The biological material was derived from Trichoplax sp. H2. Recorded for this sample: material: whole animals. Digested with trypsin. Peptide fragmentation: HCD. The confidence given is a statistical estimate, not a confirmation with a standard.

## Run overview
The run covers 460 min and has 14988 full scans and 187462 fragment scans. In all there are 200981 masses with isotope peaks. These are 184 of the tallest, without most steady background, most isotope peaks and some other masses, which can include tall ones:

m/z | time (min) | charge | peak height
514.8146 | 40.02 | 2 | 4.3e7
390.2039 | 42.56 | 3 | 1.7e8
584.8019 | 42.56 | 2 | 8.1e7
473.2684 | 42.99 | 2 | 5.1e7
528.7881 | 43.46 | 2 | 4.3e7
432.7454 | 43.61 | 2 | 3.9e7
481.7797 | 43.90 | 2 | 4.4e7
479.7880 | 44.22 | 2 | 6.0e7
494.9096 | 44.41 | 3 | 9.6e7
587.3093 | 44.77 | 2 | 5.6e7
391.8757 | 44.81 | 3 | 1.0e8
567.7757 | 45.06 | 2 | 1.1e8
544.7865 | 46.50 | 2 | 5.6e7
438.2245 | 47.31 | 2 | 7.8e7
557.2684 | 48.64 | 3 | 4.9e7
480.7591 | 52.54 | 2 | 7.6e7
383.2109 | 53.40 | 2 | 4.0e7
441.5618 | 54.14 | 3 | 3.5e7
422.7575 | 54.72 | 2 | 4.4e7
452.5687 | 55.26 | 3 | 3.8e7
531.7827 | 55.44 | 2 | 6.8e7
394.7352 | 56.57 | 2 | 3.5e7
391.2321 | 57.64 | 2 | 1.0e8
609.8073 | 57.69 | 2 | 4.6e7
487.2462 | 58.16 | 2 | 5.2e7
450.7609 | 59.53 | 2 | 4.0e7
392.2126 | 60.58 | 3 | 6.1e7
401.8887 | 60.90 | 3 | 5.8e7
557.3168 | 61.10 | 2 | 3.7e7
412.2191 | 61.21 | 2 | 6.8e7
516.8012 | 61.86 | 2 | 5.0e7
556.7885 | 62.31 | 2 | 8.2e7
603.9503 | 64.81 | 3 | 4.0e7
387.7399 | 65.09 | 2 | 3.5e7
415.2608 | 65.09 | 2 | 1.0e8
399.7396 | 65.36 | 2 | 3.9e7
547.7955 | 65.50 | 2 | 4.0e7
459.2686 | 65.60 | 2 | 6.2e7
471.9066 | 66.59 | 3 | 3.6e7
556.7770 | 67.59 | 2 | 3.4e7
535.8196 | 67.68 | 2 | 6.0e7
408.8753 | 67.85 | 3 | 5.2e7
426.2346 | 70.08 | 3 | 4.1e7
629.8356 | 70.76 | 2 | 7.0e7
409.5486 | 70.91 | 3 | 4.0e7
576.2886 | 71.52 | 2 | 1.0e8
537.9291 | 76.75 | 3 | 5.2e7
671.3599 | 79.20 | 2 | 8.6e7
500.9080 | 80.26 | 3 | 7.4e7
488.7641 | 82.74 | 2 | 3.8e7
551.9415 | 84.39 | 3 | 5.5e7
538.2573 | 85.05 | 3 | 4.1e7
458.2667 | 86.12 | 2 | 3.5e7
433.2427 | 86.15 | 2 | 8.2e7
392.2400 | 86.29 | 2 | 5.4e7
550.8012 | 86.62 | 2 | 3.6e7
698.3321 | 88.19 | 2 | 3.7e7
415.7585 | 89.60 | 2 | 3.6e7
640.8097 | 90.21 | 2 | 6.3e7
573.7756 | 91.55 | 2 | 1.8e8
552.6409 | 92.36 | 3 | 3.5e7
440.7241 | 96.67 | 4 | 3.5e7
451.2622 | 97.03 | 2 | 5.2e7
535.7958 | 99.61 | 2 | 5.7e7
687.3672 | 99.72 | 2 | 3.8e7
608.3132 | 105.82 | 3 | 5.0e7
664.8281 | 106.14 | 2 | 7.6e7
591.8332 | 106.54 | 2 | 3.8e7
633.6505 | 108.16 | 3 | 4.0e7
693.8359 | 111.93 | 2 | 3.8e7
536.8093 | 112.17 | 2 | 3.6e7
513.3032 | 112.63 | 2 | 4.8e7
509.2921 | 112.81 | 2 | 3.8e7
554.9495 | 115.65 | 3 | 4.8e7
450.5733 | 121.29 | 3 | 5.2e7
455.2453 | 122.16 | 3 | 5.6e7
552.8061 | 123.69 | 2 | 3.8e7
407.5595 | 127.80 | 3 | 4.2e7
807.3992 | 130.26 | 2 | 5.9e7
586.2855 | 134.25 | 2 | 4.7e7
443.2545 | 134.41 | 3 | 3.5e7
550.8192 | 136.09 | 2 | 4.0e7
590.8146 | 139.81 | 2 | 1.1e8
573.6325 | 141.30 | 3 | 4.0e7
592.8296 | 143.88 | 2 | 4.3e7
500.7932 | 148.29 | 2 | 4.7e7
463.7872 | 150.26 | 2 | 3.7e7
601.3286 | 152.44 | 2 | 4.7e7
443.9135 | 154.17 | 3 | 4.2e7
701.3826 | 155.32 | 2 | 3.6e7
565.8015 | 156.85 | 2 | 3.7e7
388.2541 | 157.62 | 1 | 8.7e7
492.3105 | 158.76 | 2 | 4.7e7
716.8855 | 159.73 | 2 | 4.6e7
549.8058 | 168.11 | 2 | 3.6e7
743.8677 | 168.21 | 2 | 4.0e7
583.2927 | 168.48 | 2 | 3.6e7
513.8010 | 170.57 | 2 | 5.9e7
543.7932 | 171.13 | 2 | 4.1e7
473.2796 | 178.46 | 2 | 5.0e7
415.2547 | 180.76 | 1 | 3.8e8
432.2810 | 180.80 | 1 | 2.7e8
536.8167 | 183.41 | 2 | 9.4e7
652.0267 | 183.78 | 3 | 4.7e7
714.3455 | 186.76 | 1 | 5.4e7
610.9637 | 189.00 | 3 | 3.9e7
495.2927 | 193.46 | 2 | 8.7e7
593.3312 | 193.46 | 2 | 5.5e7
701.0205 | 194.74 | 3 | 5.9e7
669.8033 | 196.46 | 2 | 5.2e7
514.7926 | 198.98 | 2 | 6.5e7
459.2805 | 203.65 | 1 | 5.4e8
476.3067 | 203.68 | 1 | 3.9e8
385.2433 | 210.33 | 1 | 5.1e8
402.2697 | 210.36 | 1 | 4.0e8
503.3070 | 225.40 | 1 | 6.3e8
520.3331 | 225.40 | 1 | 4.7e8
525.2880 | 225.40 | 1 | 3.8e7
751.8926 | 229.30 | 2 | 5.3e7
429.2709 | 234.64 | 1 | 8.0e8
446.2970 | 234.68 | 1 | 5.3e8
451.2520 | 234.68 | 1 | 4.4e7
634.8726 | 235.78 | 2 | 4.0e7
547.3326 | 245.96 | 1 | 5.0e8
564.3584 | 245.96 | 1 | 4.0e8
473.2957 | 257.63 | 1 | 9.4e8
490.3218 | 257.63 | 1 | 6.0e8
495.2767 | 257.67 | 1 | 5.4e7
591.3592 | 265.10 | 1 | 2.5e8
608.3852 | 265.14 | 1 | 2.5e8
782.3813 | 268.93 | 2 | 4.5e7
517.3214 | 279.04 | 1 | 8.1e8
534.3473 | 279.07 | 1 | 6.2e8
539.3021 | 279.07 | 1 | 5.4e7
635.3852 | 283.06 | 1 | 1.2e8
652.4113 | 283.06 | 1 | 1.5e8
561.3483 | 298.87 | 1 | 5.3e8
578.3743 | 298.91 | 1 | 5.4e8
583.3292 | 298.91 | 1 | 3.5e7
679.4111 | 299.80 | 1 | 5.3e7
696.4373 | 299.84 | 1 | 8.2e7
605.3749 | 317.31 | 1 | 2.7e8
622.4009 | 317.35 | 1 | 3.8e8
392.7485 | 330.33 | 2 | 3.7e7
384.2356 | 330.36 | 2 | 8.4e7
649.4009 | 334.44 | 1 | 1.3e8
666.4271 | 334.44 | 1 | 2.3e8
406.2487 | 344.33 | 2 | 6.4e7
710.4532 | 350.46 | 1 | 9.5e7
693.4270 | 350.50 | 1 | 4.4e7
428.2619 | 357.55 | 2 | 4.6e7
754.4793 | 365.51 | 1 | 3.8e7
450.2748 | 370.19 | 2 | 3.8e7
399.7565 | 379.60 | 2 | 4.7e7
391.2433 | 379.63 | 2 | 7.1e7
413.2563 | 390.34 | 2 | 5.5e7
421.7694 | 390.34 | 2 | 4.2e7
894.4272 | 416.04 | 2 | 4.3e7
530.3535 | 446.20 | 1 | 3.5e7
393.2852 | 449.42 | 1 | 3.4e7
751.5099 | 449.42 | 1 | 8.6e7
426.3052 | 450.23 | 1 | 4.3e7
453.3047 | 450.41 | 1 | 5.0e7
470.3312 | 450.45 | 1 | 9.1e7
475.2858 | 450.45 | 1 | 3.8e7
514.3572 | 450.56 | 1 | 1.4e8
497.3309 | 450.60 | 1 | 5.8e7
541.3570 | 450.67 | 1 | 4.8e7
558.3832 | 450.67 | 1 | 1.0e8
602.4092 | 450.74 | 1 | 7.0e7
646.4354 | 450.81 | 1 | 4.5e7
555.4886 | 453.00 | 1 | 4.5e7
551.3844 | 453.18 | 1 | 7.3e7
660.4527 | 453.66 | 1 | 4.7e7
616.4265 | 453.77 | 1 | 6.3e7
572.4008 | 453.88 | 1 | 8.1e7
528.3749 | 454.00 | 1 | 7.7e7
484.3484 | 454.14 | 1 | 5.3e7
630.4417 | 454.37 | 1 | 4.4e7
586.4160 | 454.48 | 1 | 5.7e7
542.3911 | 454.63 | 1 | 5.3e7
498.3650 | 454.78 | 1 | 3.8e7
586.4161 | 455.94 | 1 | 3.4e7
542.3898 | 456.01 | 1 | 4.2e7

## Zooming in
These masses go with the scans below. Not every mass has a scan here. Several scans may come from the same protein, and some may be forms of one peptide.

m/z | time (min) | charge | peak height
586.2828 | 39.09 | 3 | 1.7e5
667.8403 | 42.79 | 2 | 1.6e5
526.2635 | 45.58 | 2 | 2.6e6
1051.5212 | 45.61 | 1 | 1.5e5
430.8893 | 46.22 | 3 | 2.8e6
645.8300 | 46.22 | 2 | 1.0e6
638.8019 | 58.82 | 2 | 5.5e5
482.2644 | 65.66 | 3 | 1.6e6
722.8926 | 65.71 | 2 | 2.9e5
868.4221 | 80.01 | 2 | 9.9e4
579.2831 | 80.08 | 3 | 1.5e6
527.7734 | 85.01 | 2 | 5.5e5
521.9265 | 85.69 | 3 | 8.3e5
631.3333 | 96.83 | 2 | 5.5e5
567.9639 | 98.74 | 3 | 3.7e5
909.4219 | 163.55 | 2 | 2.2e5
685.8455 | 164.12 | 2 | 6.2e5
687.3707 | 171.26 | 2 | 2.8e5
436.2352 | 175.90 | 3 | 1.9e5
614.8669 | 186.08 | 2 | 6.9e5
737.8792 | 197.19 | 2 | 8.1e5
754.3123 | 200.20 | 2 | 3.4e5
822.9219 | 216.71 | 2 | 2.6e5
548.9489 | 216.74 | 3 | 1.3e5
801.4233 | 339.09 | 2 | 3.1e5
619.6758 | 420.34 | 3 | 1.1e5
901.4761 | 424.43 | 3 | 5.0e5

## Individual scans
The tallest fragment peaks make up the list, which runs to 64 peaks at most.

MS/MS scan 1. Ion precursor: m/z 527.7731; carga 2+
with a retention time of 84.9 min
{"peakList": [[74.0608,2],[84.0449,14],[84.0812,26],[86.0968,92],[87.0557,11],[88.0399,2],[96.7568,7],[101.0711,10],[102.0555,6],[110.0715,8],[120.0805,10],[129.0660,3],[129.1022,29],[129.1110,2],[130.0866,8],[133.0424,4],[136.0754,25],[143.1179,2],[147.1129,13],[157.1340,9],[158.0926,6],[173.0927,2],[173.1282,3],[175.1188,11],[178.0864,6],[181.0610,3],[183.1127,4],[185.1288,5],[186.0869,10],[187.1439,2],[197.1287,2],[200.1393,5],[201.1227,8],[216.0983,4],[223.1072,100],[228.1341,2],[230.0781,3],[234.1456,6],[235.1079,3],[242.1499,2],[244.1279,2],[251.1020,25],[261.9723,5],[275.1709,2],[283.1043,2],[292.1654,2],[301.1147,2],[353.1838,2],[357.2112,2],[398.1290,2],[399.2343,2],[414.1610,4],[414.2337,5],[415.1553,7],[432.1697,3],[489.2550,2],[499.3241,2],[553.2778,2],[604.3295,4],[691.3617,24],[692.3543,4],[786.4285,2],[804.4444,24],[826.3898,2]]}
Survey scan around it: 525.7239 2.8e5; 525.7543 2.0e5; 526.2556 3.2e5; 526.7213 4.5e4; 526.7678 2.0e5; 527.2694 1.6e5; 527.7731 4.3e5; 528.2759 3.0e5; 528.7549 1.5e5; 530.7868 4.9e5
Match: SYISENTIK
Confidence in the match: good, 95%
Other contenders: n/a
From: ATP-dependent RNA helicase (TRIADDRAFT_56998, B3RX51, Trichoplax adhaerens)
Peak labels: {"74.0608": "Imm-T", "84.0449": "Imm-E-H2O", "84.0812": "Imm-K-NH3", "86.0968": "Imm-L/I", "87.0557": "Imm-N", "102.0555": "Imm-E", "129.1022": "y1-H2O", "130.0866": "y1-NH3", "136.0754": "Imm-Y", "147.1129": "y1", "173.1282": "internal-IS-CO", "183.1127": "internal-IS-H2O", "201.1227": "internal-IS", "216.0983": "internal-NT", "223.1072": "a2", "251.1020": "b2", "432.1697": "internal-SENT", "604.3295": "y5", "691.3617": "y6", "786.4285": "y7-H2O", "804.4444": "y7"}

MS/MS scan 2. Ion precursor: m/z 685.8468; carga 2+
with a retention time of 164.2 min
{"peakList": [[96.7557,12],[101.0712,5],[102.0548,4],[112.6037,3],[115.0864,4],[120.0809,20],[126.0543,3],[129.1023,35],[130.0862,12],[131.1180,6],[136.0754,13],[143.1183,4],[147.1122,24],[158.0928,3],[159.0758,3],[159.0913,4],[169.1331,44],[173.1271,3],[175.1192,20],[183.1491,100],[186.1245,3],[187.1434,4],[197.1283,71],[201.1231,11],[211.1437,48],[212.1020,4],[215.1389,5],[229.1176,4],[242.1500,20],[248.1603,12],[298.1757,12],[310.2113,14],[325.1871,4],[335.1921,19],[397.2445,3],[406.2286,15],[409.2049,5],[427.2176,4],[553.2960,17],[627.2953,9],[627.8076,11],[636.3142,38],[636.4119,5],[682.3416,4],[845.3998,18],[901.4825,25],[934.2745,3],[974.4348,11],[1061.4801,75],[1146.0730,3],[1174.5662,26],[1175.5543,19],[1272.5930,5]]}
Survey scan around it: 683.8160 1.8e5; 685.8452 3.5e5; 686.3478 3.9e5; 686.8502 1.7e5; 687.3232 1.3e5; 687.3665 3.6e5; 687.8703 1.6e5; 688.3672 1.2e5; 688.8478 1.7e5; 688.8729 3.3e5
Match: VPLSEYEFASTK
Confidence in the match: firm, 99%
Other contenders: n/a
From: ATP-dependent RNA helicase (TRIADDRAFT_56998, B3RX51, Trichoplax adhaerens)
Peak labels: {"102.0548": "Imm-E", "120.0809": "Imm-F", "129.1023": "y1-H2O", "130.0862": "y1-NH3", "136.0754": "Imm-Y", "147.1122": "y1", "159.0758": "internal-AS", "169.1331": "a2", "173.1271": "internal-LS-CO", "183.1491": "internal-PL-CO", "197.1283": "b2", "201.1231": "internal-LS", "211.1437": "internal-PL", "248.1603": "y2", "298.1757": "internal-PLS", "310.2113": "b3", "335.1921": "y3", "397.2445": "b4", "406.2286": "y4", "427.2176": "internal-PLSE", "553.2960": "y5", "627.2953": "y11-H2O 2+", "627.8076": "y11-NH3 2+", "636.3142": "y11 2+", "682.3416": "y6", "845.3998": "y7", "974.4348": "y8", "1061.4801": "y9", "1174.5662": "y10"}

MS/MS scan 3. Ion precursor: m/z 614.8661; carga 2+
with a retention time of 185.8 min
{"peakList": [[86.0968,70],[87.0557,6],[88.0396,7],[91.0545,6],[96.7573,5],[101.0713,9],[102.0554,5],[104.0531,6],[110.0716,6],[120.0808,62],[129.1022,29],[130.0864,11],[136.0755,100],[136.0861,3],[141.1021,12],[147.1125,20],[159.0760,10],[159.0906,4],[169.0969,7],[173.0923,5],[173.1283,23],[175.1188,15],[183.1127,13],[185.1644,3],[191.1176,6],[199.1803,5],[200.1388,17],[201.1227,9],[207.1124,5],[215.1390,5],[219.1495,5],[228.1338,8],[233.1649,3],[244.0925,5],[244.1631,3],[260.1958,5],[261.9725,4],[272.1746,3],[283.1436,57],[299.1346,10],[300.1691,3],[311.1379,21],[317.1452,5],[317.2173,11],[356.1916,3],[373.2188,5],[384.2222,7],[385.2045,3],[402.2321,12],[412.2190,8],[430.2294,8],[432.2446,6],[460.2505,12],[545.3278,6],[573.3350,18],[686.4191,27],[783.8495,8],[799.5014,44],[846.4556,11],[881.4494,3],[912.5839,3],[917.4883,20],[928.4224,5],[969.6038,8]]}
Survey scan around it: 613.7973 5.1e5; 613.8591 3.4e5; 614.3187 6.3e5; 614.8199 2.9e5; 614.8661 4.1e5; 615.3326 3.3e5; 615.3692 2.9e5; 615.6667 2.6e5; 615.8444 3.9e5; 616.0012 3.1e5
Match: TGTGIIIISPTR
Confidence in the match: firm, 99%
Other contenders: n/a
From: ATP-dependent RNA helicase (TRIADDRAFT_56998, B3RX51, Trichoplax adhaerens)
Peak labels: {"86.0968": "Imm-L/I", "159.0760": "b2", "175.1188": "y1", "299.1346": "b4-H2O", "317.1452": "b4", "356.1916": "y3-NH3", "373.2188": "y3", "402.2321": "a5", "412.2190": "b5-H2O", "430.2294": "b5", "460.2505": "y4", "573.3350": "y5", "686.4191": "y6", "799.5014": "y7", "912.5839": "y8", "969.6038": "y9"}
Further peaks fit a co-eluting peptide: YFATEAIDGIK, 2+, precursor 614.32. Ions: y1 147.1125, y2 260.1958, b2 311.1379, y3 317.2173, y4 432.2446, y5 545.3278, y8 846.4556, y9 917.4883

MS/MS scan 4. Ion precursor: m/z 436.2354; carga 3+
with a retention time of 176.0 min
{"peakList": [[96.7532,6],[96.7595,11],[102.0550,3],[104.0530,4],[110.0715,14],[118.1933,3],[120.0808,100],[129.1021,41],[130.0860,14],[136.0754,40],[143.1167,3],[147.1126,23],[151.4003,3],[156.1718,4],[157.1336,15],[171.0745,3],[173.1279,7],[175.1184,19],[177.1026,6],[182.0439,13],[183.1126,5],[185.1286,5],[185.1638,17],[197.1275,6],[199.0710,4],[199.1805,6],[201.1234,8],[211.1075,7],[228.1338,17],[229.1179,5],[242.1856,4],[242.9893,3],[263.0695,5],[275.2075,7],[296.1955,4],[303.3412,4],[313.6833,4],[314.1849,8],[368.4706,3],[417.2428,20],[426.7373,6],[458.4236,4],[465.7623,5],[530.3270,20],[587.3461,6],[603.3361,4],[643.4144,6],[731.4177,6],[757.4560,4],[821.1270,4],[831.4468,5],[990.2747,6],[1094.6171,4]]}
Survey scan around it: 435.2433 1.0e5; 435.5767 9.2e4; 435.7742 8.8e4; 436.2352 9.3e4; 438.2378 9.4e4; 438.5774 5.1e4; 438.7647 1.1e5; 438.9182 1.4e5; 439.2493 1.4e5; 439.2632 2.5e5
Match: no peptide assigned

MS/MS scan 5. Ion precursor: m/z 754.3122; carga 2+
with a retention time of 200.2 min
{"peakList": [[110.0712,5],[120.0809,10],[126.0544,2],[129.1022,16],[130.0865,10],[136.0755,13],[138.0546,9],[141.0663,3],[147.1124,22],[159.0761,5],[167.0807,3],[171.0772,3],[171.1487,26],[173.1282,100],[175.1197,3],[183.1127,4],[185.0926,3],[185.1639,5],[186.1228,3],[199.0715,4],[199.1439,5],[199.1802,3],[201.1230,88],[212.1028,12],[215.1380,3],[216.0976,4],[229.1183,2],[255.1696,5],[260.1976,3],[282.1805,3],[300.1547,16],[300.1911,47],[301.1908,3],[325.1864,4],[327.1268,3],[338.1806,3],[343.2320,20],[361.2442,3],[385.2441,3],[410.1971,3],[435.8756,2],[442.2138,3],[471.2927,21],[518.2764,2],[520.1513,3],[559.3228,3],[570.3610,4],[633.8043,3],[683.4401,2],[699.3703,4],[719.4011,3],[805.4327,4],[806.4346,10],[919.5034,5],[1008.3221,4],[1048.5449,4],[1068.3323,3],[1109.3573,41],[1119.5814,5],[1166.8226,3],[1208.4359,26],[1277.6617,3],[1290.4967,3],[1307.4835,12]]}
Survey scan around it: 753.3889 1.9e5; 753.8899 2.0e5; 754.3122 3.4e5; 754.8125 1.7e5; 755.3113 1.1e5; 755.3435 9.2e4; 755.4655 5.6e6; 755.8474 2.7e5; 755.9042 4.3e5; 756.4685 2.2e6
Match: no confident match

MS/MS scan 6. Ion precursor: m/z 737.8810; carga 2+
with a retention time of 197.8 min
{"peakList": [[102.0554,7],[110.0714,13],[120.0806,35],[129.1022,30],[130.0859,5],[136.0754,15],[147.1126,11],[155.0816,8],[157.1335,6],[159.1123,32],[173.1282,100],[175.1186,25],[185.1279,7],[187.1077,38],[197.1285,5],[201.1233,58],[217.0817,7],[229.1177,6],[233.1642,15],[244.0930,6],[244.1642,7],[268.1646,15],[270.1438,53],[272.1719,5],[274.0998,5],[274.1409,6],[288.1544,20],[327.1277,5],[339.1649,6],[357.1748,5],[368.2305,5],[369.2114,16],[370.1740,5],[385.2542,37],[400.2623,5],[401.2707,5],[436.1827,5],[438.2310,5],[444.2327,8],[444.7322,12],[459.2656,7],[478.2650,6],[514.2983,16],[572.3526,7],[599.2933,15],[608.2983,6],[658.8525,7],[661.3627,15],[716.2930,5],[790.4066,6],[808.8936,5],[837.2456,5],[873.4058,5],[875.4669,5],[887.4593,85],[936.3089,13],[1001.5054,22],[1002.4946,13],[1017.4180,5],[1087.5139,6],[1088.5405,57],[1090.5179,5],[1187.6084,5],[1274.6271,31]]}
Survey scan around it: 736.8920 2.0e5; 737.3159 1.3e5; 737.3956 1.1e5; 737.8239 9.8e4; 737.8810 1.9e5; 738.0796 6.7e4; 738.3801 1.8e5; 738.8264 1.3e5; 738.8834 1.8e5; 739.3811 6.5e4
Match: SISVSNPEFEPLR
Confidence in the match: firm, 99%
Other contenders: n/a
From: Uncharacterized protein (TRIADDRAFT_62630, B3SED8, Trichoplax adhaerens)
Peak labels: {"102.0554": "Imm-E", "120.0806": "Imm-F", "159.1123": "internal-SV-CO", "173.1282": "a2", "175.1186": "y1", "187.1077": "internal-SV", "201.1233": "b2", "270.1438": "b3-H2O", "274.1409": "internal-SVS", "288.1544": "b3", "368.2305": "y3-NH3", "369.2114": "b4-H2O", "385.2542": "y3", "444.2327": "y7 2+", "514.2983": "y4", "661.3627": "y5", "790.4066": "y6", "887.4593": "y7", "1001.5054": "y8", "1088.5405": "y9", "1090.5179": "b10", "1187.6084": "y10", "1274.6271": "y11"}

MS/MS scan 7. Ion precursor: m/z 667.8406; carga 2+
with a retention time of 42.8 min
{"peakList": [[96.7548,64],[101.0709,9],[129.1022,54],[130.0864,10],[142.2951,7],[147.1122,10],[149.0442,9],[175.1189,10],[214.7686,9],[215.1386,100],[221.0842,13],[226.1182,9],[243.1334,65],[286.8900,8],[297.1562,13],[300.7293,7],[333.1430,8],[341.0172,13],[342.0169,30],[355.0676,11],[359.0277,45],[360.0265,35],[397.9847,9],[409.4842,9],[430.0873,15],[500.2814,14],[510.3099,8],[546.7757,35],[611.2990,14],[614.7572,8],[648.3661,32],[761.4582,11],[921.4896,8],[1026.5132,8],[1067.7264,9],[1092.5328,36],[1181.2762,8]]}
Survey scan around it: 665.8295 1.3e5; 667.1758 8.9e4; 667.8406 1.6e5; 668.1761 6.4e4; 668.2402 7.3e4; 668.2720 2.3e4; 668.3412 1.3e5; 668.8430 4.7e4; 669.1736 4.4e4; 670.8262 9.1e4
Match: IEGNC(cam)ITSANKK
Confidence in the match: firm, 99%
Other contenders: n/a
From: Uncharacterized protein (TRIADDRAFT_62630, B3SED8, Trichoplax adhaerens)
Peak labels: {"129.1022": "y1-H2O", "130.0864": "y1-NH3", "147.1122": "y1", "215.1386": "a2", "243.1334": "b2", "546.7757": "y10 2+", "611.2990": "y11 2+", "648.3661": "y6", "761.4582": "y7", "921.4896": "y8", "1092.5328": "y10"}

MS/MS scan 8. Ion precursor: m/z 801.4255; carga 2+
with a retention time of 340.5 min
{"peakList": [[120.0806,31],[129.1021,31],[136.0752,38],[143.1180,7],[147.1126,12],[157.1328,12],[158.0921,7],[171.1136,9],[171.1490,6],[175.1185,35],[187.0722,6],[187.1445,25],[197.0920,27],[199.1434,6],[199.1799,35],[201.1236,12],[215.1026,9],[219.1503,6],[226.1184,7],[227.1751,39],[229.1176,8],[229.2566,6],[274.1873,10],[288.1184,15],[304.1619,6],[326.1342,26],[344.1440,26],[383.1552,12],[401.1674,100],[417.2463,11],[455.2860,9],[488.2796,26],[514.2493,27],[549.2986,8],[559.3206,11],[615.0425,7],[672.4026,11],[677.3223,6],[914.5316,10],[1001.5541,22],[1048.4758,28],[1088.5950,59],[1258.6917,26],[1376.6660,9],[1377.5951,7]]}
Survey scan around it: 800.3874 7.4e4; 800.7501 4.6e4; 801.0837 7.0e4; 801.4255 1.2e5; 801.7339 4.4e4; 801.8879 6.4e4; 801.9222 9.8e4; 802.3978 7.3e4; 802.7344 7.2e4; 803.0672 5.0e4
Match: (ac)-ATEGISSLELAALER
Confidence in the match: firm, 99%
Other contenders: n/a
From: Coiled-coil domain-containing protein 12 (TRIADDRAFT_53602, B3RPN4, Trichoplax adhaerens)
Peak labels: {"143.1180": "internal-GI-CO", "158.0921": "y1-NH3", "171.1136": "internal-GI", "175.1185": "y1", "187.0722": "internal-EG", "197.0920": "b2-H2O", "201.1236": "internal-IS", "215.1026": "b2", "288.1184": "internal-TEG", "304.1619": "y2", "326.1342": "b3-H2O", "344.1440": "b3", "383.1552": "b4-H2O", "401.1674": "b4", "417.2463": "y3", "488.2796": "y4", "514.2493": "b5", "559.3206": "y5", "672.4026": "y6", "914.5316": "y8", "1001.5541": "y9", "1088.5950": "y10", "1258.6917": "y12"}

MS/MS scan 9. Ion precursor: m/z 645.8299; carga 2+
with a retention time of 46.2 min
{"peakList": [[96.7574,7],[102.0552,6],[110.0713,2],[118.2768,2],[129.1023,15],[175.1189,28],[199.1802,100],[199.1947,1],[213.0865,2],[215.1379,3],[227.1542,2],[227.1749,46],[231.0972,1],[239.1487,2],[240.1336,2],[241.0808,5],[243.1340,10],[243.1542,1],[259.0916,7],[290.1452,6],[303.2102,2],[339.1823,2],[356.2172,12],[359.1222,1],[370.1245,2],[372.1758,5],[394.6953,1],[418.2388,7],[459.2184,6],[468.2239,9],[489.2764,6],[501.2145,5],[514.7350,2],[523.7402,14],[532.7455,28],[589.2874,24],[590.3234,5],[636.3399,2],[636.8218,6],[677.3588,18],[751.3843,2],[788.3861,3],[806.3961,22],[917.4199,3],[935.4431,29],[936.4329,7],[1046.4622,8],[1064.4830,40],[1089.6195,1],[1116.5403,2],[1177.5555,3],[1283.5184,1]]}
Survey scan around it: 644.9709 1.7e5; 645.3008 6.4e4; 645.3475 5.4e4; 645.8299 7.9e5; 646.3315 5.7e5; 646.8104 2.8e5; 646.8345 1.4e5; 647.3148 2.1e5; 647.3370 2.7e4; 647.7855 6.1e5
Match: ILEEESTAKDR
Confidence in the match: firm, 99%
Other contenders: n/a
From: Uncharacterized protein (TRIADDRAFT_62630, B3SED8, Trichoplax adhaerens)
Peak labels: {"102.0552": "Imm-E", "175.1189": "y1", "199.1802": "a2", "215.1379": "internal-LE-CO", "227.1749": "b2", "231.0972": "internal-EE-CO", "241.0808": "internal-EE-H2O", "243.1340": "internal-LE", "259.0916": "internal-EE", "290.1452": "y2", "339.1823": "y6 2+", "356.2172": "b3", "372.1758": "internal-LEE", "394.6953": "y7-H2O 2+", "418.2388": "y3", "459.2184": "y8-H2O 2+", "468.2239": "y8 2+", "489.2764": "y4", "501.2145": "internal-LEEE", "523.7402": "y9-H2O 2+", "532.7455": "y9 2+", "589.2874": "y10 2+", "590.3234": "y5", "636.8218": "parent-H2O 2+", "677.3588": "y6", "788.3861": "y7-H2O", "806.3961": "y7", "935.4431": "y8", "1064.4830": "y9", "1116.5403": "b10"}

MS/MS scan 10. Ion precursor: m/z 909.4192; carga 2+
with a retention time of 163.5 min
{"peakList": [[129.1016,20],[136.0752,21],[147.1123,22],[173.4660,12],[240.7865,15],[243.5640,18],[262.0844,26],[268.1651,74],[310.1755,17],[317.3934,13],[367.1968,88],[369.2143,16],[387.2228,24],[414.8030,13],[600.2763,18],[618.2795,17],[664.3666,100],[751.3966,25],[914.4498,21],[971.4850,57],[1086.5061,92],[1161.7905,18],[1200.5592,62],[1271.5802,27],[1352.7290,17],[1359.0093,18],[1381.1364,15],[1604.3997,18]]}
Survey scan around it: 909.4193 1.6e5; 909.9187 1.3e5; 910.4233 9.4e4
Match: ATLTC(cam)ANN(deam)GYSPSIGYK
Confidence in the match: firm, 98%
Other contenders: n/a
From: Tyrosine aminotransferase (TRIADDRAFT_35383, B3RJH2, Trichoplax adhaerens)
Peak labels: {"129.1016": "y1-H2O", "136.0752": "Imm-Y", "147.1123": "y1", "262.0844": "internal-TC(cam)", "268.1651": "b3-H2O", "310.1755": "y2", "367.1968": "y3", "369.2143": "b4-H2O", "387.2228": "b4", "600.2763": "b6-H2O", "664.3666": "y6", "751.3966": "y7", "914.4498": "y8", "971.4850": "y9", "1086.5061": "y10", "1200.5592": "y11", "1271.5802": "y12"}

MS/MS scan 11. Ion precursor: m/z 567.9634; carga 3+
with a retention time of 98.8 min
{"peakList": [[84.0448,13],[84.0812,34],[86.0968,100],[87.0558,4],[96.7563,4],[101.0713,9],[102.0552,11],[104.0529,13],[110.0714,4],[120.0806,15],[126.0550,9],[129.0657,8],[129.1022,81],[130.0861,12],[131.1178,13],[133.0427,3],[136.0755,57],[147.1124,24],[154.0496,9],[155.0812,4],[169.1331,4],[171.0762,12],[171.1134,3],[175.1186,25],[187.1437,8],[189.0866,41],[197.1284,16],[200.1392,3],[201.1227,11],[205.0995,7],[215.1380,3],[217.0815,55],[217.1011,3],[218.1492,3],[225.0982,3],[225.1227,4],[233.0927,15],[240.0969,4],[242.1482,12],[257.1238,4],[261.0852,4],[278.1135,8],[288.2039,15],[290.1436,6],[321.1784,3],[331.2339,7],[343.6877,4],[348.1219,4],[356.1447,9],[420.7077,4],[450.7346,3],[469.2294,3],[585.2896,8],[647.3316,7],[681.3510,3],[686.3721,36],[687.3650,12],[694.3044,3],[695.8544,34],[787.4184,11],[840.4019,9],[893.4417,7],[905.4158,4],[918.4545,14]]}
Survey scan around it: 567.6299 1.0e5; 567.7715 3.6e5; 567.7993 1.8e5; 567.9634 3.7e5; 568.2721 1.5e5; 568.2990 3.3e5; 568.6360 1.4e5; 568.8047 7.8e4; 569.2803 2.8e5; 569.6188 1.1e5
Match: LTNANALVAEQQQSSK
Confidence in the match: fair, 65%
Other contenders: LQSELNAVERDSAAAK (speculative, 10%)
From: ATP-dependent RNA helicase (TRIADDRAFT_56998, B3RX51, Trichoplax adhaerens), if the peptide is right
Peak labels (first sequence): {"84.0448": "Imm-E-H2O", "84.0812": "Imm-K-NH3", "86.0968": "Imm-L/I", "87.0558": "Imm-N", "101.0713": "Imm-Q", "102.0552": "Imm-E", "129.1022": "y1-H2O", "130.0861": "y1-NH3", "147.1124": "y1", "187.1437": "a2", "197.1284": "b2-H2O", "215.1380": "b2", "225.1227": "y4 2+", "257.1238": "internal-ANA", "321.1784": "y3", "585.2896": "b6", "681.3510": "b7-NH3", "687.3650": "y13 2+", "905.4158": "y8"}
Further peaks fit a co-eluting peptide: SEMTPEELAK, 2+, precursor 567.77. Ions: b2 217.0815, y2 218.1492, y3 331.2339, b3 348.1219, y6 686.3721, y7 787.4184, y8 918.4545

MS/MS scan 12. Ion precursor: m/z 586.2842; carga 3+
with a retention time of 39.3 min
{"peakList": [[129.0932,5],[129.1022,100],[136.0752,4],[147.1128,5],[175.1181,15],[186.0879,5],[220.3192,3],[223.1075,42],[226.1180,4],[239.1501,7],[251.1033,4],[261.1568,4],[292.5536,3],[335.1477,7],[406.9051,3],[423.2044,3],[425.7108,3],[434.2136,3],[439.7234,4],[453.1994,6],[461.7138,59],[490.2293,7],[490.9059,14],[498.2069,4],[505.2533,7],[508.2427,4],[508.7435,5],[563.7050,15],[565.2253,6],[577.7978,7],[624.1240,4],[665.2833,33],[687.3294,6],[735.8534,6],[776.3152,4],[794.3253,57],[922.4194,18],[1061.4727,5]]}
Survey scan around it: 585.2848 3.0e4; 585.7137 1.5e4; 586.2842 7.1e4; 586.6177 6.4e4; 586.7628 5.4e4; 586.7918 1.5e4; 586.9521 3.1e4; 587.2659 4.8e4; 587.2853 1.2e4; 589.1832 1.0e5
Match: none found

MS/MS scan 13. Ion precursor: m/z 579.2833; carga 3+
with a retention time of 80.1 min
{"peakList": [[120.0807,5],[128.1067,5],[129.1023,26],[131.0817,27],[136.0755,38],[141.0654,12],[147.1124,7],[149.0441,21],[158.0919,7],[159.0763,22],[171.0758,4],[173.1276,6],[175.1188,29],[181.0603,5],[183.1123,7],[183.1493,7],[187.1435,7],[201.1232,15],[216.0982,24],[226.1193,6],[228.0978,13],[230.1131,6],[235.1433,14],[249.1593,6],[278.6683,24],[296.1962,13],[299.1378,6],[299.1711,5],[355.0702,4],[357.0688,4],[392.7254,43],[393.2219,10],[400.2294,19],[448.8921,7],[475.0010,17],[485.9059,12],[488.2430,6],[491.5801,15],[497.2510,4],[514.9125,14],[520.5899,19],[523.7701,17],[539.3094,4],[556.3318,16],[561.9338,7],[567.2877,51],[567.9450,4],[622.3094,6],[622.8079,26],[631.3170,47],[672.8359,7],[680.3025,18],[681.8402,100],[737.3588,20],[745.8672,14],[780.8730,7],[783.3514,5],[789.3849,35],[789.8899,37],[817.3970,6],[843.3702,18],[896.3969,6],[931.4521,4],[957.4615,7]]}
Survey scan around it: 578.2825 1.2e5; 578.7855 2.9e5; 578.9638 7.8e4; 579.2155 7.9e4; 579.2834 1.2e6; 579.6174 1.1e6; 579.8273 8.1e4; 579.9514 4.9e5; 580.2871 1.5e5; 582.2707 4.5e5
Match: GTSQTQSFDLDRPQR
Confidence in the match: firm, 99%
Other contenders: n/a
From: Uncharacterized protein (TRIADDRAFT_62630, B3SED8, Trichoplax adhaerens)
Peak labels: {"120.0807": "Imm-F", "131.0817": "a2", "141.0654": "b2-H2O", "158.0919": "y1-NH3", "159.0763": "b2", "175.1188": "y1", "216.0982": "internal-SQ", "226.1193": "internal-PQ", "228.0978": "b3-H2O", "230.1131": "internal-QT", "278.6683": "y4 2+", "392.7254": "y6 2+", "400.2294": "y3", "523.7701": "y8 2+", "539.3094": "y4-NH3", "556.3318": "y4", "567.2877": "y9 2+", "622.3094": "y10-H2O 2+", "622.8079": "y10-NH3 2+", "631.3170": "y10 2+", "672.8359": "y11-H2O 2+", "681.8402": "y11 2+", "737.3588": "y12-NH3 2+", "745.8672": "y12 2+", "780.8730": "y13-NH3 2+", "789.3849": "y13 2+", "789.8899": "y13 2+ iso1"}

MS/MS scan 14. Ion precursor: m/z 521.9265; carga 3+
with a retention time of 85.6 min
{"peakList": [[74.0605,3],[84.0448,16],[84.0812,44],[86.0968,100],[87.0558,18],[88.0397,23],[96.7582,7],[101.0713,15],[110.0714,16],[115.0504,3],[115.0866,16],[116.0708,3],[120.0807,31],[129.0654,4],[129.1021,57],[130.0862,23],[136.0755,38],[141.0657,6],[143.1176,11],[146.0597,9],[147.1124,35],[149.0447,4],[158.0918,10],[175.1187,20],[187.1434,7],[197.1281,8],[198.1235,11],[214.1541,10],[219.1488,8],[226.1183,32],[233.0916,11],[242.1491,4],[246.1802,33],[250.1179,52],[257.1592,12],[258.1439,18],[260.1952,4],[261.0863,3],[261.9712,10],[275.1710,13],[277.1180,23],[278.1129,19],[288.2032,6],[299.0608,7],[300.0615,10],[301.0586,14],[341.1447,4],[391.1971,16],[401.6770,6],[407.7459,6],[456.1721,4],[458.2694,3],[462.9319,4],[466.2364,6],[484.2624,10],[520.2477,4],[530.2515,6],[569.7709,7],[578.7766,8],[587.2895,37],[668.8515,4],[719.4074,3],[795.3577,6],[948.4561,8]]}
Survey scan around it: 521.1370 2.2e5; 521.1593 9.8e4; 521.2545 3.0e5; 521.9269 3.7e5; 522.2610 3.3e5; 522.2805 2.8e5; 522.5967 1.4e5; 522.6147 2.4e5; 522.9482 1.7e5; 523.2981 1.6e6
Match: NYLPQDDSLKDQK
Confidence in the match: good, 90%
Other contenders: n/a
From: Coiled-coil domain-containing protein 12 (TRIADDRAFT_53602, B3RPN4, Trichoplax adhaerens)
Peak labels: {"74.0605": "y1 2+", "84.0448": "Imm-Q-NH3", "84.0812": "Imm-K-NH3", "86.0968": "Imm-L/I", "87.0558": "a1", "88.0397": "Imm-D", "101.0713": "Imm-Q", "129.1021": "y1-H2O", "130.0862": "y1-NH3", "136.0755": "Imm-Y", "147.1124": "y1", "198.1235": "internal-PQ-CO", "226.1183": "internal-PQ", "250.1179": "a2", "257.1592": "y2-H2O", "258.1439": "y2-NH3", "261.0863": "b2-NH3", "275.1710": "y2", "278.1129": "b2", "341.1447": "internal-PQD", "391.1971": "b3", "456.1721": "internal-PQDD", "530.2515": "y9-NH3 2+", "587.2895": "y10 2+", "948.4561": "y8"}

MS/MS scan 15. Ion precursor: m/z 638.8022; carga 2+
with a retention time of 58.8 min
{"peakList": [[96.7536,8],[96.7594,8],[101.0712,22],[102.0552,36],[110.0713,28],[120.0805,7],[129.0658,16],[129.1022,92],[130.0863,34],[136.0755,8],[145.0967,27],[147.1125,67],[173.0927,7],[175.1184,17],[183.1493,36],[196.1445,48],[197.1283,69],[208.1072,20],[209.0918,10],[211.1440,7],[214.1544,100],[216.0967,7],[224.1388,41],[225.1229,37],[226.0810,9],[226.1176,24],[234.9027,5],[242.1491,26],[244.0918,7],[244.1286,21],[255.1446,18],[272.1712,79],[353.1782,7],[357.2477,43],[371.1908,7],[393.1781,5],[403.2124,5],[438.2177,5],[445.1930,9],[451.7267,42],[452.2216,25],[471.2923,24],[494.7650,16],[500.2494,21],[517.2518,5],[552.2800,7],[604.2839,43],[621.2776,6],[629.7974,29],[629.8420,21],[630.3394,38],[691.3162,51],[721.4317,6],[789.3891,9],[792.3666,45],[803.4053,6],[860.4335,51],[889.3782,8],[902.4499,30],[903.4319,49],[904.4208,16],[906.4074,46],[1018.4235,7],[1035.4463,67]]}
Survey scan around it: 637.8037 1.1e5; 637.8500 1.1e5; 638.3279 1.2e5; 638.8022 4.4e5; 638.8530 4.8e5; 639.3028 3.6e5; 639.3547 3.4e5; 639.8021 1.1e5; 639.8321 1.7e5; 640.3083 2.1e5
Match: QLENTSSNMPR
Confidence in the match: firm, 99%
Other contenders: n/a
From: Coiled-coil domain-containing protein 12 (TRIADDRAFT_53602, B3RPN4, Trichoplax adhaerens)
Peak labels: {"101.0712": "a1", "102.0552": "Imm-E", "175.1184": "y1", "214.1544": "a2", "224.1388": "b2-H2O", "225.1229": "b2-NH3", "242.1491": "b2", "255.1446": "y2-NH3", "272.1712": "y2", "353.1782": "b3-H2O", "371.1908": "b3", "403.2124": "y3", "445.1930": "y8-NH3 2+", "517.2518": "y4", "604.2839": "y5", "629.7974": "parent-H2O 2+", "691.3162": "y6", "792.3666": "y7", "889.3782": "y8-NH3", "906.4074": "y8", "1018.4235": "y9-NH3", "1035.4463": "y9"}

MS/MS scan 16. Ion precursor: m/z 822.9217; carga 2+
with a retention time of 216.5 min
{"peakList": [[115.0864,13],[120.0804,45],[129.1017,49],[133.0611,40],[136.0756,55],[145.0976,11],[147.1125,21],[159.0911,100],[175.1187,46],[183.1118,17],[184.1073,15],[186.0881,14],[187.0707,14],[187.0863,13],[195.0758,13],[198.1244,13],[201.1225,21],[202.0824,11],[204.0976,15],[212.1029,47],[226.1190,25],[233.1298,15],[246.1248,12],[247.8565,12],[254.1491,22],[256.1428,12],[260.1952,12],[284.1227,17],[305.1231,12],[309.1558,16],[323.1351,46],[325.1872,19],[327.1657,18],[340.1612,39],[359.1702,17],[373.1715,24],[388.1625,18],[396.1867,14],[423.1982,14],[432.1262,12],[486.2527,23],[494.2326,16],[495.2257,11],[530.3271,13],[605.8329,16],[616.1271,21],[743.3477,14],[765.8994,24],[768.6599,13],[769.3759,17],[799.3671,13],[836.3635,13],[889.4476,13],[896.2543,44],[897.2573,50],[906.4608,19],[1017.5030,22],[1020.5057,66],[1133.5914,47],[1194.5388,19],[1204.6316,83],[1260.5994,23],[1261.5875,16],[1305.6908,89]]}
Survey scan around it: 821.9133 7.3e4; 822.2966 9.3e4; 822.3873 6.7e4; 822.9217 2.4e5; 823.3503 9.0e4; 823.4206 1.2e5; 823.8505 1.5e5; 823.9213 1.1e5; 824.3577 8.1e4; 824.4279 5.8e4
Match: NPQTAINNFDLIER
Confidence in the match: firm, 99%
Other contenders: n/a
From: Uncharacterized protein (TRIADDRAFT_62630, B3SED8, Trichoplax adhaerens)
Peak labels: {"120.0804": "Imm-F", "175.1187": "y1", "184.1073": "a2", "195.0758": "b2-NH3", "212.1029": "b2", "309.1558": "internal-PQT-H2O", "323.1351": "b3-NH3", "327.1657": "internal-PQT", "340.1612": "b3", "423.1982": "b4-H2O", "494.2326": "b5-H2O", "530.3271": "y4", "765.8994": "y13 2+", "889.4476": "y7-NH3", "906.4608": "y7", "1020.5057": "y8", "1133.5914": "y9", "1204.6316": "y10", "1305.6908": "y11"}

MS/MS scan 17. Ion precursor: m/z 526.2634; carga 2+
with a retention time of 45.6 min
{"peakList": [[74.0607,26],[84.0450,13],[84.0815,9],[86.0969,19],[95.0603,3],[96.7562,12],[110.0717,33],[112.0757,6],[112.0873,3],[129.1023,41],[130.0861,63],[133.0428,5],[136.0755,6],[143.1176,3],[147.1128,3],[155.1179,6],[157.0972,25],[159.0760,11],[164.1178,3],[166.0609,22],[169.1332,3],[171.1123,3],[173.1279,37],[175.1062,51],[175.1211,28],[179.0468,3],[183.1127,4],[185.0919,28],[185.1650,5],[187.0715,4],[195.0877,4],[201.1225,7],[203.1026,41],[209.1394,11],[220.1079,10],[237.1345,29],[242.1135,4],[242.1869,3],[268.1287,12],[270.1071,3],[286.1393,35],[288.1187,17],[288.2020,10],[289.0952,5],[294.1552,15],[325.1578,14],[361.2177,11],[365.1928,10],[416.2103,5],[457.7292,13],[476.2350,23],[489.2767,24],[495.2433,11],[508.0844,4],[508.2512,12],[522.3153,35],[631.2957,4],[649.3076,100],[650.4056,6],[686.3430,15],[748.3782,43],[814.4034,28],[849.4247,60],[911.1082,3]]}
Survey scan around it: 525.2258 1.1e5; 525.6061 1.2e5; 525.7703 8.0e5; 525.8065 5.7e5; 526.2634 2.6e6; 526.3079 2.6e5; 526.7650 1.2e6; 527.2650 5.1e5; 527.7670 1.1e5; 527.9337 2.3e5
Match: TTTVC(cam)QSVR
Confidence in the match: firm, 99%
Other contenders: n/a
From: Uncharacterized protein (TRIADDRAFT_62630, B3SED8, Trichoplax adhaerens)
Peak labels: {"74.0607": "a1", "84.0450": "Imm-Q-NH3", "112.0873": "Imm-R-NH3", "133.0428": "Imm-C(cam)", "173.1279": "internal-TV-CO", "175.1062": "a2", "175.1211": "y1", "183.1127": "internal-TV-H2O", "185.0919": "b2-H2O", "201.1225": "internal-TV", "203.1026": "b2", "286.1393": "b3-H2O", "289.0952": "internal-C(cam)Q", "325.1578": "y5 2+", "361.2177": "y3", "416.2103": "y7-H2O 2+", "489.2767": "y4", "631.2957": "y5-H2O", "649.3076": "y5", "748.3782": "y6", "849.4247": "y7"}

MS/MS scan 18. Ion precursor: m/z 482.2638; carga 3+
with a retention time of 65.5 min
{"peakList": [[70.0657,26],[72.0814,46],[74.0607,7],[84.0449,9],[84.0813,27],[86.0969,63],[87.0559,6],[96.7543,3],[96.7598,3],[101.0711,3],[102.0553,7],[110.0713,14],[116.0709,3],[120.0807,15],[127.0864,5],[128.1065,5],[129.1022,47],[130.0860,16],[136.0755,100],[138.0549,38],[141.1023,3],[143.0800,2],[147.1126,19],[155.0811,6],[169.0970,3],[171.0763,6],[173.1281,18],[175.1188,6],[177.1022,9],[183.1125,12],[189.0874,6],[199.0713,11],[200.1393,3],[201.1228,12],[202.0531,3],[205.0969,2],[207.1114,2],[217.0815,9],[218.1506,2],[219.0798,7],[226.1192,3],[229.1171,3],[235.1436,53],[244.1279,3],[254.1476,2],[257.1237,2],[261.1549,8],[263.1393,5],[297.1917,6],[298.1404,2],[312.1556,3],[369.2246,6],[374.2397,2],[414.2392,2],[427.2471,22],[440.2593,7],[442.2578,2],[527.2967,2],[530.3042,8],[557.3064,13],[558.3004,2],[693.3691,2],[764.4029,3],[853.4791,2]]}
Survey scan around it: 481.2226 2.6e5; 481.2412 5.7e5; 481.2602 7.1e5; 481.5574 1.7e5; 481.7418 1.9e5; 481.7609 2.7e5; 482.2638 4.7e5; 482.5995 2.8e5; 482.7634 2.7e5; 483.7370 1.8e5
Match: YVESLPAKPNQAK
Confidence in the match: good, 95%
Other contenders: n/a
From: Tyrosine aminotransferase (TRIADDRAFT_35383, B3RJH2, Trichoplax adhaerens)
Peak labels: {"70.0657": "Imm-P", "72.0814": "Imm-V", "74.0607": "y1 2+", "84.0449": "Imm-E-H2O", "84.0813": "Imm-K-NH3", "86.0969": "Imm-L/I", "87.0559": "Imm-N", "101.0711": "Imm-Q", "102.0553": "Imm-E", "129.1022": "y1-H2O", "130.0860": "y1-NH3", "136.0755": "Imm-Y", "141.1023": "internal-PA-CO", "147.1126": "y1", "169.0970": "internal-PA", "189.0874": "internal-ES-CO", "199.0713": "internal-ES-H2O", "200.1393": "y2-H2O", "201.1228": "y2-NH3", "217.0815": "internal-ES", "218.1506": "y2", "229.1171": "internal-VE", "235.1436": "a2", "263.1393": "b2", "297.1917": "internal-PAK", "427.2471": "y8 2+", "527.2967": "y10 2+", "557.3064": "y5", "853.4791": "y8"}

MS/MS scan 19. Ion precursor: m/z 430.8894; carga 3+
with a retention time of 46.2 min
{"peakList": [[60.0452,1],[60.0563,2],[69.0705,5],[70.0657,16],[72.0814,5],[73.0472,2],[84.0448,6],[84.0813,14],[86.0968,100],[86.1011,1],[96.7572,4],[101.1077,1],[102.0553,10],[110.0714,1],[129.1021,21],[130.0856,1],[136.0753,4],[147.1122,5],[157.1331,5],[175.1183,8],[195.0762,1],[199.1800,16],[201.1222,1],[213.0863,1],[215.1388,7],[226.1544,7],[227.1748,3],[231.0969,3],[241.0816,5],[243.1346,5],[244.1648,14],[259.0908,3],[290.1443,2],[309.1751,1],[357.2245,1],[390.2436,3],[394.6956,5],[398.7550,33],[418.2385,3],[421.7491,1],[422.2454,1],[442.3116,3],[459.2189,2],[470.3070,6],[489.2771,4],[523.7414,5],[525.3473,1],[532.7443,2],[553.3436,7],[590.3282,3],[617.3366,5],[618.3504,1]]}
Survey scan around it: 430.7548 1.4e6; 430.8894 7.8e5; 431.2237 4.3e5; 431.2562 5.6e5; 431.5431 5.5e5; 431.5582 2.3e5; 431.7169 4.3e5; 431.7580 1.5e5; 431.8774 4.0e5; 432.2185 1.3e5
The same neutral mass as scan 9, at another charge and at about the same time. The peaks in common include scan 9's b2, y1, y2, y3, y4, y5 and y9 2+.
Match: ILEEESTAKDR
Confidence in the match: firm, 99%
Other contenders: n/a
From: Uncharacterized protein (TRIADDRAFT_62630, B3SED8, Trichoplax adhaerens)
Peak labels: {"60.0452": "Imm-S", "84.0448": "Imm-E-H2O", "84.0813": "Imm-K-NH3", "86.0968": "Imm-L/I", "101.1077": "Imm-K", "102.0553": "Imm-E", "175.1183": "y1", "199.1800": "a2", "215.1388": "internal-LE-CO", "227.1748": "b2", "231.0969": "internal-EE-CO", "241.0816": "internal-EE-H2O", "243.1346": "internal-LE", "259.0908": "internal-EE", "290.1443": "y2", "394.6956": "y7-H2O 2+", "418.2385": "y3", "459.2189": "y8-H2O 2+", "489.2771": "y4", "523.7414": "y9-H2O 2+", "532.7443": "y9 2+", "590.3282": "y5"}

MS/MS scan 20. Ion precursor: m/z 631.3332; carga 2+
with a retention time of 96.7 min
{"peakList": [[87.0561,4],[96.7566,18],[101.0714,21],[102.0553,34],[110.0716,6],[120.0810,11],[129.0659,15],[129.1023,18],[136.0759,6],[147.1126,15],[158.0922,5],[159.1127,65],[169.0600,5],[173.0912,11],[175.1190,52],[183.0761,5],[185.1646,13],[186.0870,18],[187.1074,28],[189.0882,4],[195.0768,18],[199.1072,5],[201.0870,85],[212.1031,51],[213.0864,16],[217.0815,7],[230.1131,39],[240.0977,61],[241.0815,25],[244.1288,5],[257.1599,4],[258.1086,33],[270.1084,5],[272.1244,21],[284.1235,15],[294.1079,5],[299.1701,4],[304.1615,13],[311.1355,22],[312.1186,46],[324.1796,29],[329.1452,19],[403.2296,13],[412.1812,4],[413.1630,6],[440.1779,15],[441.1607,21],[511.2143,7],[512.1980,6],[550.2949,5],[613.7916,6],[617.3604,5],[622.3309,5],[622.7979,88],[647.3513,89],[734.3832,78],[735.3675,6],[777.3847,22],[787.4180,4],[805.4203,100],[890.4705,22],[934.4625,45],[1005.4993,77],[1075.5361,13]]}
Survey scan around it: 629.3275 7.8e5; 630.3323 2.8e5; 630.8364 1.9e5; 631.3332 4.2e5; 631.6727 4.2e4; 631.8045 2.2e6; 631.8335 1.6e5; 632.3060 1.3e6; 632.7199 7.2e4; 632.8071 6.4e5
Match: SVGQIC(cam)TQLQK
Confidence in the match: good, 90%
Other contenders: n/a
From: Uncharacterized protein (TRIADDRAFT_62630, B3SED8, Trichoplax adhaerens)
Peak labels: {"101.0714": "Imm-Q", "129.1023": "y1-H2O", "147.1126": "y1", "159.1127": "a2", "187.1074": "b2", "244.1288": "b3", "257.1599": "y2-H2O", "617.3604": "y5", "622.3309": "parent-H2O 2+", "777.3847": "y6", "890.4705": "y7"}
Further peaks fit a co-eluting peptide: QEAEASPFVER, 2+, precursor 631.80. Ions: y1 175.1190, b2 258.1086, y2 304.1615, b3 329.1452, y3 403.2296, y4 550.2949, y5 647.3513, y6 734.3832, y7 805.4203, y8 934.4625, y9 1005.4993

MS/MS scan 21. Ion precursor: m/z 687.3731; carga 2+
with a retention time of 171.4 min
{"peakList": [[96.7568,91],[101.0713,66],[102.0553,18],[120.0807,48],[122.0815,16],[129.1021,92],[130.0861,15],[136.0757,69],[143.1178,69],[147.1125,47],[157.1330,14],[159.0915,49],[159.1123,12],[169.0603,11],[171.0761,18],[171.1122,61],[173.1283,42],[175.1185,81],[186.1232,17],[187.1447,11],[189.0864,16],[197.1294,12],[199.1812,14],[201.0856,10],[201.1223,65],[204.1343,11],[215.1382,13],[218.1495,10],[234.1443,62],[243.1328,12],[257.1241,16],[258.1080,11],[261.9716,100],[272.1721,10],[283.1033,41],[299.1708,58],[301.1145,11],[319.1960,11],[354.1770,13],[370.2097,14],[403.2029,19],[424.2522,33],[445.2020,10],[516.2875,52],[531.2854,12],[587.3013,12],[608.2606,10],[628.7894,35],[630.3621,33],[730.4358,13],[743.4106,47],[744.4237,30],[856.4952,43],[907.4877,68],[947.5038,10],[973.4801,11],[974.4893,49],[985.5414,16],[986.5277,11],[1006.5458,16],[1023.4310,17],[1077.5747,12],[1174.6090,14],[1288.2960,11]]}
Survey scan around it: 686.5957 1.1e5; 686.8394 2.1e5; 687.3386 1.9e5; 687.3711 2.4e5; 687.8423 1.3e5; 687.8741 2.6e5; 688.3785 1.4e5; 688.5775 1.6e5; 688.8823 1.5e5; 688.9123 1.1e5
Match: LSSTEINLLNNR
Confidence in the match: firm, 99%
Other contenders: n/a
From: Cytochrome P450 10 (TRIADDRAFT_56952, B3RX08, Trichoplax adhaerens)
Peak labels: {"102.0553": "Imm-E", "173.1283": "a2", "175.1185": "y1", "201.1223": "b2", "403.2029": "y3", "516.2875": "y4", "743.4106": "y6", "856.4952": "y7", "985.5414": "y8"}

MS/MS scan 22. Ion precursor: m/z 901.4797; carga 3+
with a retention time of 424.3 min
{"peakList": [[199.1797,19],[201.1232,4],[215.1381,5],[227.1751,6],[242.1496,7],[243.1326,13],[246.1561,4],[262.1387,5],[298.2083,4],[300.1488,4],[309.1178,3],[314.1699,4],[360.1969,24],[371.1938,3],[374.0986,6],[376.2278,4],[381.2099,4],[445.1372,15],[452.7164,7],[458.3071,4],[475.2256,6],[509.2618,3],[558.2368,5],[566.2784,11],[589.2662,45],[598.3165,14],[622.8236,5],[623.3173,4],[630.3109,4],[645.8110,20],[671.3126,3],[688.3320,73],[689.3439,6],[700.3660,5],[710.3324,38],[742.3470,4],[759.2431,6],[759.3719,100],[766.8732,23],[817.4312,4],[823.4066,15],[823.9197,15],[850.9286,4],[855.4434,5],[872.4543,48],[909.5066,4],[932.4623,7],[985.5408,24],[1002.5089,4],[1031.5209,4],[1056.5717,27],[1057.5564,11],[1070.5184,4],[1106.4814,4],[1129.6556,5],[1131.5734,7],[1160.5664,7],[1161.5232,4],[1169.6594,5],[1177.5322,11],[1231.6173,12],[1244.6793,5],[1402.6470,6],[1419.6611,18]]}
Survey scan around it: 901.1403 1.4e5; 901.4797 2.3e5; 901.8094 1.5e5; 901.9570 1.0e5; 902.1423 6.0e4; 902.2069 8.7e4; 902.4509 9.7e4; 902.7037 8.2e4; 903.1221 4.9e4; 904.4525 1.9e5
Match: LQENLTYDEAIELLALLAVNDNAR isolated at M+1
Confidence in the match: good, 90%
Other contenders: n/a
From: Uncharacterized protein (TRIADDRAFT_62630, B3SED8, Trichoplax adhaerens)
Peak labels: {"199.1797": "internal-LL-CO", "215.1381": "internal-LT", "227.1751": "internal-LL", "242.1496": "b2", "243.1326": "internal-IE", "246.1561": "y2", "314.1699": "internal-EAI", "360.1969": "y3", "371.1938": "b3", "475.2256": "y4", "589.2662": "y5", "598.3165": "b5", "671.3126": "y6-NH3", "688.3320": "y6", "742.3470": "y7-NH3", "759.3719": "y7", "872.4543": "y8", "985.5408": "y9", "1056.5717": "y10", "1106.4814": "b9", "1169.6594": "y11", "1177.5322": "b10", "1402.6470": "b12-NH3", "1419.6611": "b12"}

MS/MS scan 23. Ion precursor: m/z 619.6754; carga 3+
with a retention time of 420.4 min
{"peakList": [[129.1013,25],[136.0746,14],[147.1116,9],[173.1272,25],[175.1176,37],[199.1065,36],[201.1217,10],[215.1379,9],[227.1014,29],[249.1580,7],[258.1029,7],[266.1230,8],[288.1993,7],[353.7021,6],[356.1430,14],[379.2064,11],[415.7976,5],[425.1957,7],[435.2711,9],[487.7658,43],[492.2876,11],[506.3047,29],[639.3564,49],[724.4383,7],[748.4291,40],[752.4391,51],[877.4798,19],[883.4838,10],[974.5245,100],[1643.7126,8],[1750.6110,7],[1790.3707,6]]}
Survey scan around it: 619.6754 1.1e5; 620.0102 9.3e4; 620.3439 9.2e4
Match: GHALLFLMPEELAFLR
Confidence in the match: firm, 99%
Other contenders: n/a
From: ATP-dependent RNA helicase (TRIADDRAFT_56998, B3RX51, Trichoplax adhaerens)
Peak labels: {"175.1176": "y1", "199.1065": "internal-PE-CO", "227.1014": "internal-PE", "266.1230": "b3", "288.1993": "y2", "356.1430": "internal-PEE", "379.2064": "b4", "435.2711": "y3", "487.7658": "y8 2+", "492.2876": "b5", "506.3047": "y4", "639.3564": "b6", "748.4291": "y6", "752.4391": "b7", "877.4798": "y7", "883.4838": "b8", "974.5245": "y8"}

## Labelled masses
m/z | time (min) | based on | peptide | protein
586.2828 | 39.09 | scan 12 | no label | -
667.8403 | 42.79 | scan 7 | IEGNC(cam)ITSANKK | Uncharacterized protein (B3SED8)
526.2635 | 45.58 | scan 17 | TTTVC(cam)QSVR | Uncharacterized protein (B3SED8)
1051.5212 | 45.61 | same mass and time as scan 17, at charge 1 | TTTVC(cam)QSVR | Uncharacterized protein (B3SED8)
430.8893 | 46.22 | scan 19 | ILEEESTAKDR | Uncharacterized protein (B3SED8)
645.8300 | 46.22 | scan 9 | ILEEESTAKDR | Uncharacterized protein (B3SED8)
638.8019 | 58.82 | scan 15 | QLENTSSNMPR | Coiled-coil domain-containing protein 12 (B3RPN4)
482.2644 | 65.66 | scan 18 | YVESLPAKPNQAK | Tyrosine aminotransferase (B3RJH2)
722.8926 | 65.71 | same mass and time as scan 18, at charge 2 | YVESLPAKPNQAK | Tyrosine aminotransferase (B3RJH2)
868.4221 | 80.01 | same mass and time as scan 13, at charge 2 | GTSQTQSFDLDRPQR | Uncharacterized protein (B3SED8)
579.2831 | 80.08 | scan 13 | GTSQTQSFDLDRPQR | Uncharacterized protein (B3SED8)
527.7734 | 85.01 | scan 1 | SYISENTIK | ATP-dependent RNA helicase (B3RX51)
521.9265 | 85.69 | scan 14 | NYLPQDDSLKDQK | Coiled-coil domain-containing protein 12 (B3RPN4)
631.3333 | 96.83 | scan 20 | SVGQIC(cam)TQLQK | Uncharacterized protein (B3SED8)
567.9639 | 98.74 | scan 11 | LTNANALVAEQQQSSK (uncertain) | ATP-dependent RNA helicase (B3RX51), if the peptide is right
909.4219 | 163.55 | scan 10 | ATLTC(cam)ANN(deam)GYSPSIGYK | Tyrosine aminotransferase (B3RJH2)
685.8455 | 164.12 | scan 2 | VPLSEYEFASTK | ATP-dependent RNA helicase (B3RX51)
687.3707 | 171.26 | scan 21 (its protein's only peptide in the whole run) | LSSTEINLLNNR | Cytochrome P450 10 (B3RX08) (rests on one peptide)
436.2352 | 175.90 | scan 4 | no label | -
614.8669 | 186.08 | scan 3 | TGTGIIIISPTR | ATP-dependent RNA helicase (B3RX51)
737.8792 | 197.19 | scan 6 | SISVSNPEFEPLR | Uncharacterized protein (B3SED8)
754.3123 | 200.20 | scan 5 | no label | -
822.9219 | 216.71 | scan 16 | NPQTAINNFDLIER | Uncharacterized protein (B3SED8)
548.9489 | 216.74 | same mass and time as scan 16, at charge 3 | NPQTAINNFDLIER | Uncharacterized protein (B3SED8)
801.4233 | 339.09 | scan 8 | (ac)-ATEGISSLELAALER | Coiled-coil domain-containing protein 12 (B3RPN4)
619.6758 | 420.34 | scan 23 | GHALLFLMPEELAFLR | ATP-dependent RNA helicase (B3RX51)
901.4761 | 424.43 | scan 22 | LQENLTYDEAIELLALLAVNDNAR isolated at M+1 | Uncharacterized protein (B3SED8)

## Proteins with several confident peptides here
- Scans 1, 2, 3 and 23: 4 peptides of ATP-dependent RNA helicase (TRIADDRAFT_56998, B3RX51, Trichoplax adhaerens). These scans cover residues 102-110, 168-179, 442-457 and 464-475 of its 533 residues. Scan 11 may belong here too.
- Scans 6, 7, 9, 13, 16, 17, 19, 20 and 22: 8 peptides of Uncharacterized protein (TRIADDRAFT_62630, B3SED8, Trichoplax adhaerens). These scans cover residues 20-30, 49-57, 126-149, 299-311, 422-433, 646-674 and 690-700 of its 938 residues.
- Scans 8, 14 and 15: 3 peptides of Coiled-coil domain-containing protein 12 (TRIADDRAFT_53602, B3RPN4, Trichoplax adhaerens). These scans cover residues 2-16, 42-52 and 57-69 of its 162 residues.
- Scans 10 and 18: 2 peptides of Tyrosine aminotransferase (TRIADDRAFT_35383, B3RJH2, Trichoplax adhaerens). These scans cover residues 23-35 and 64-80 of its 414 residues.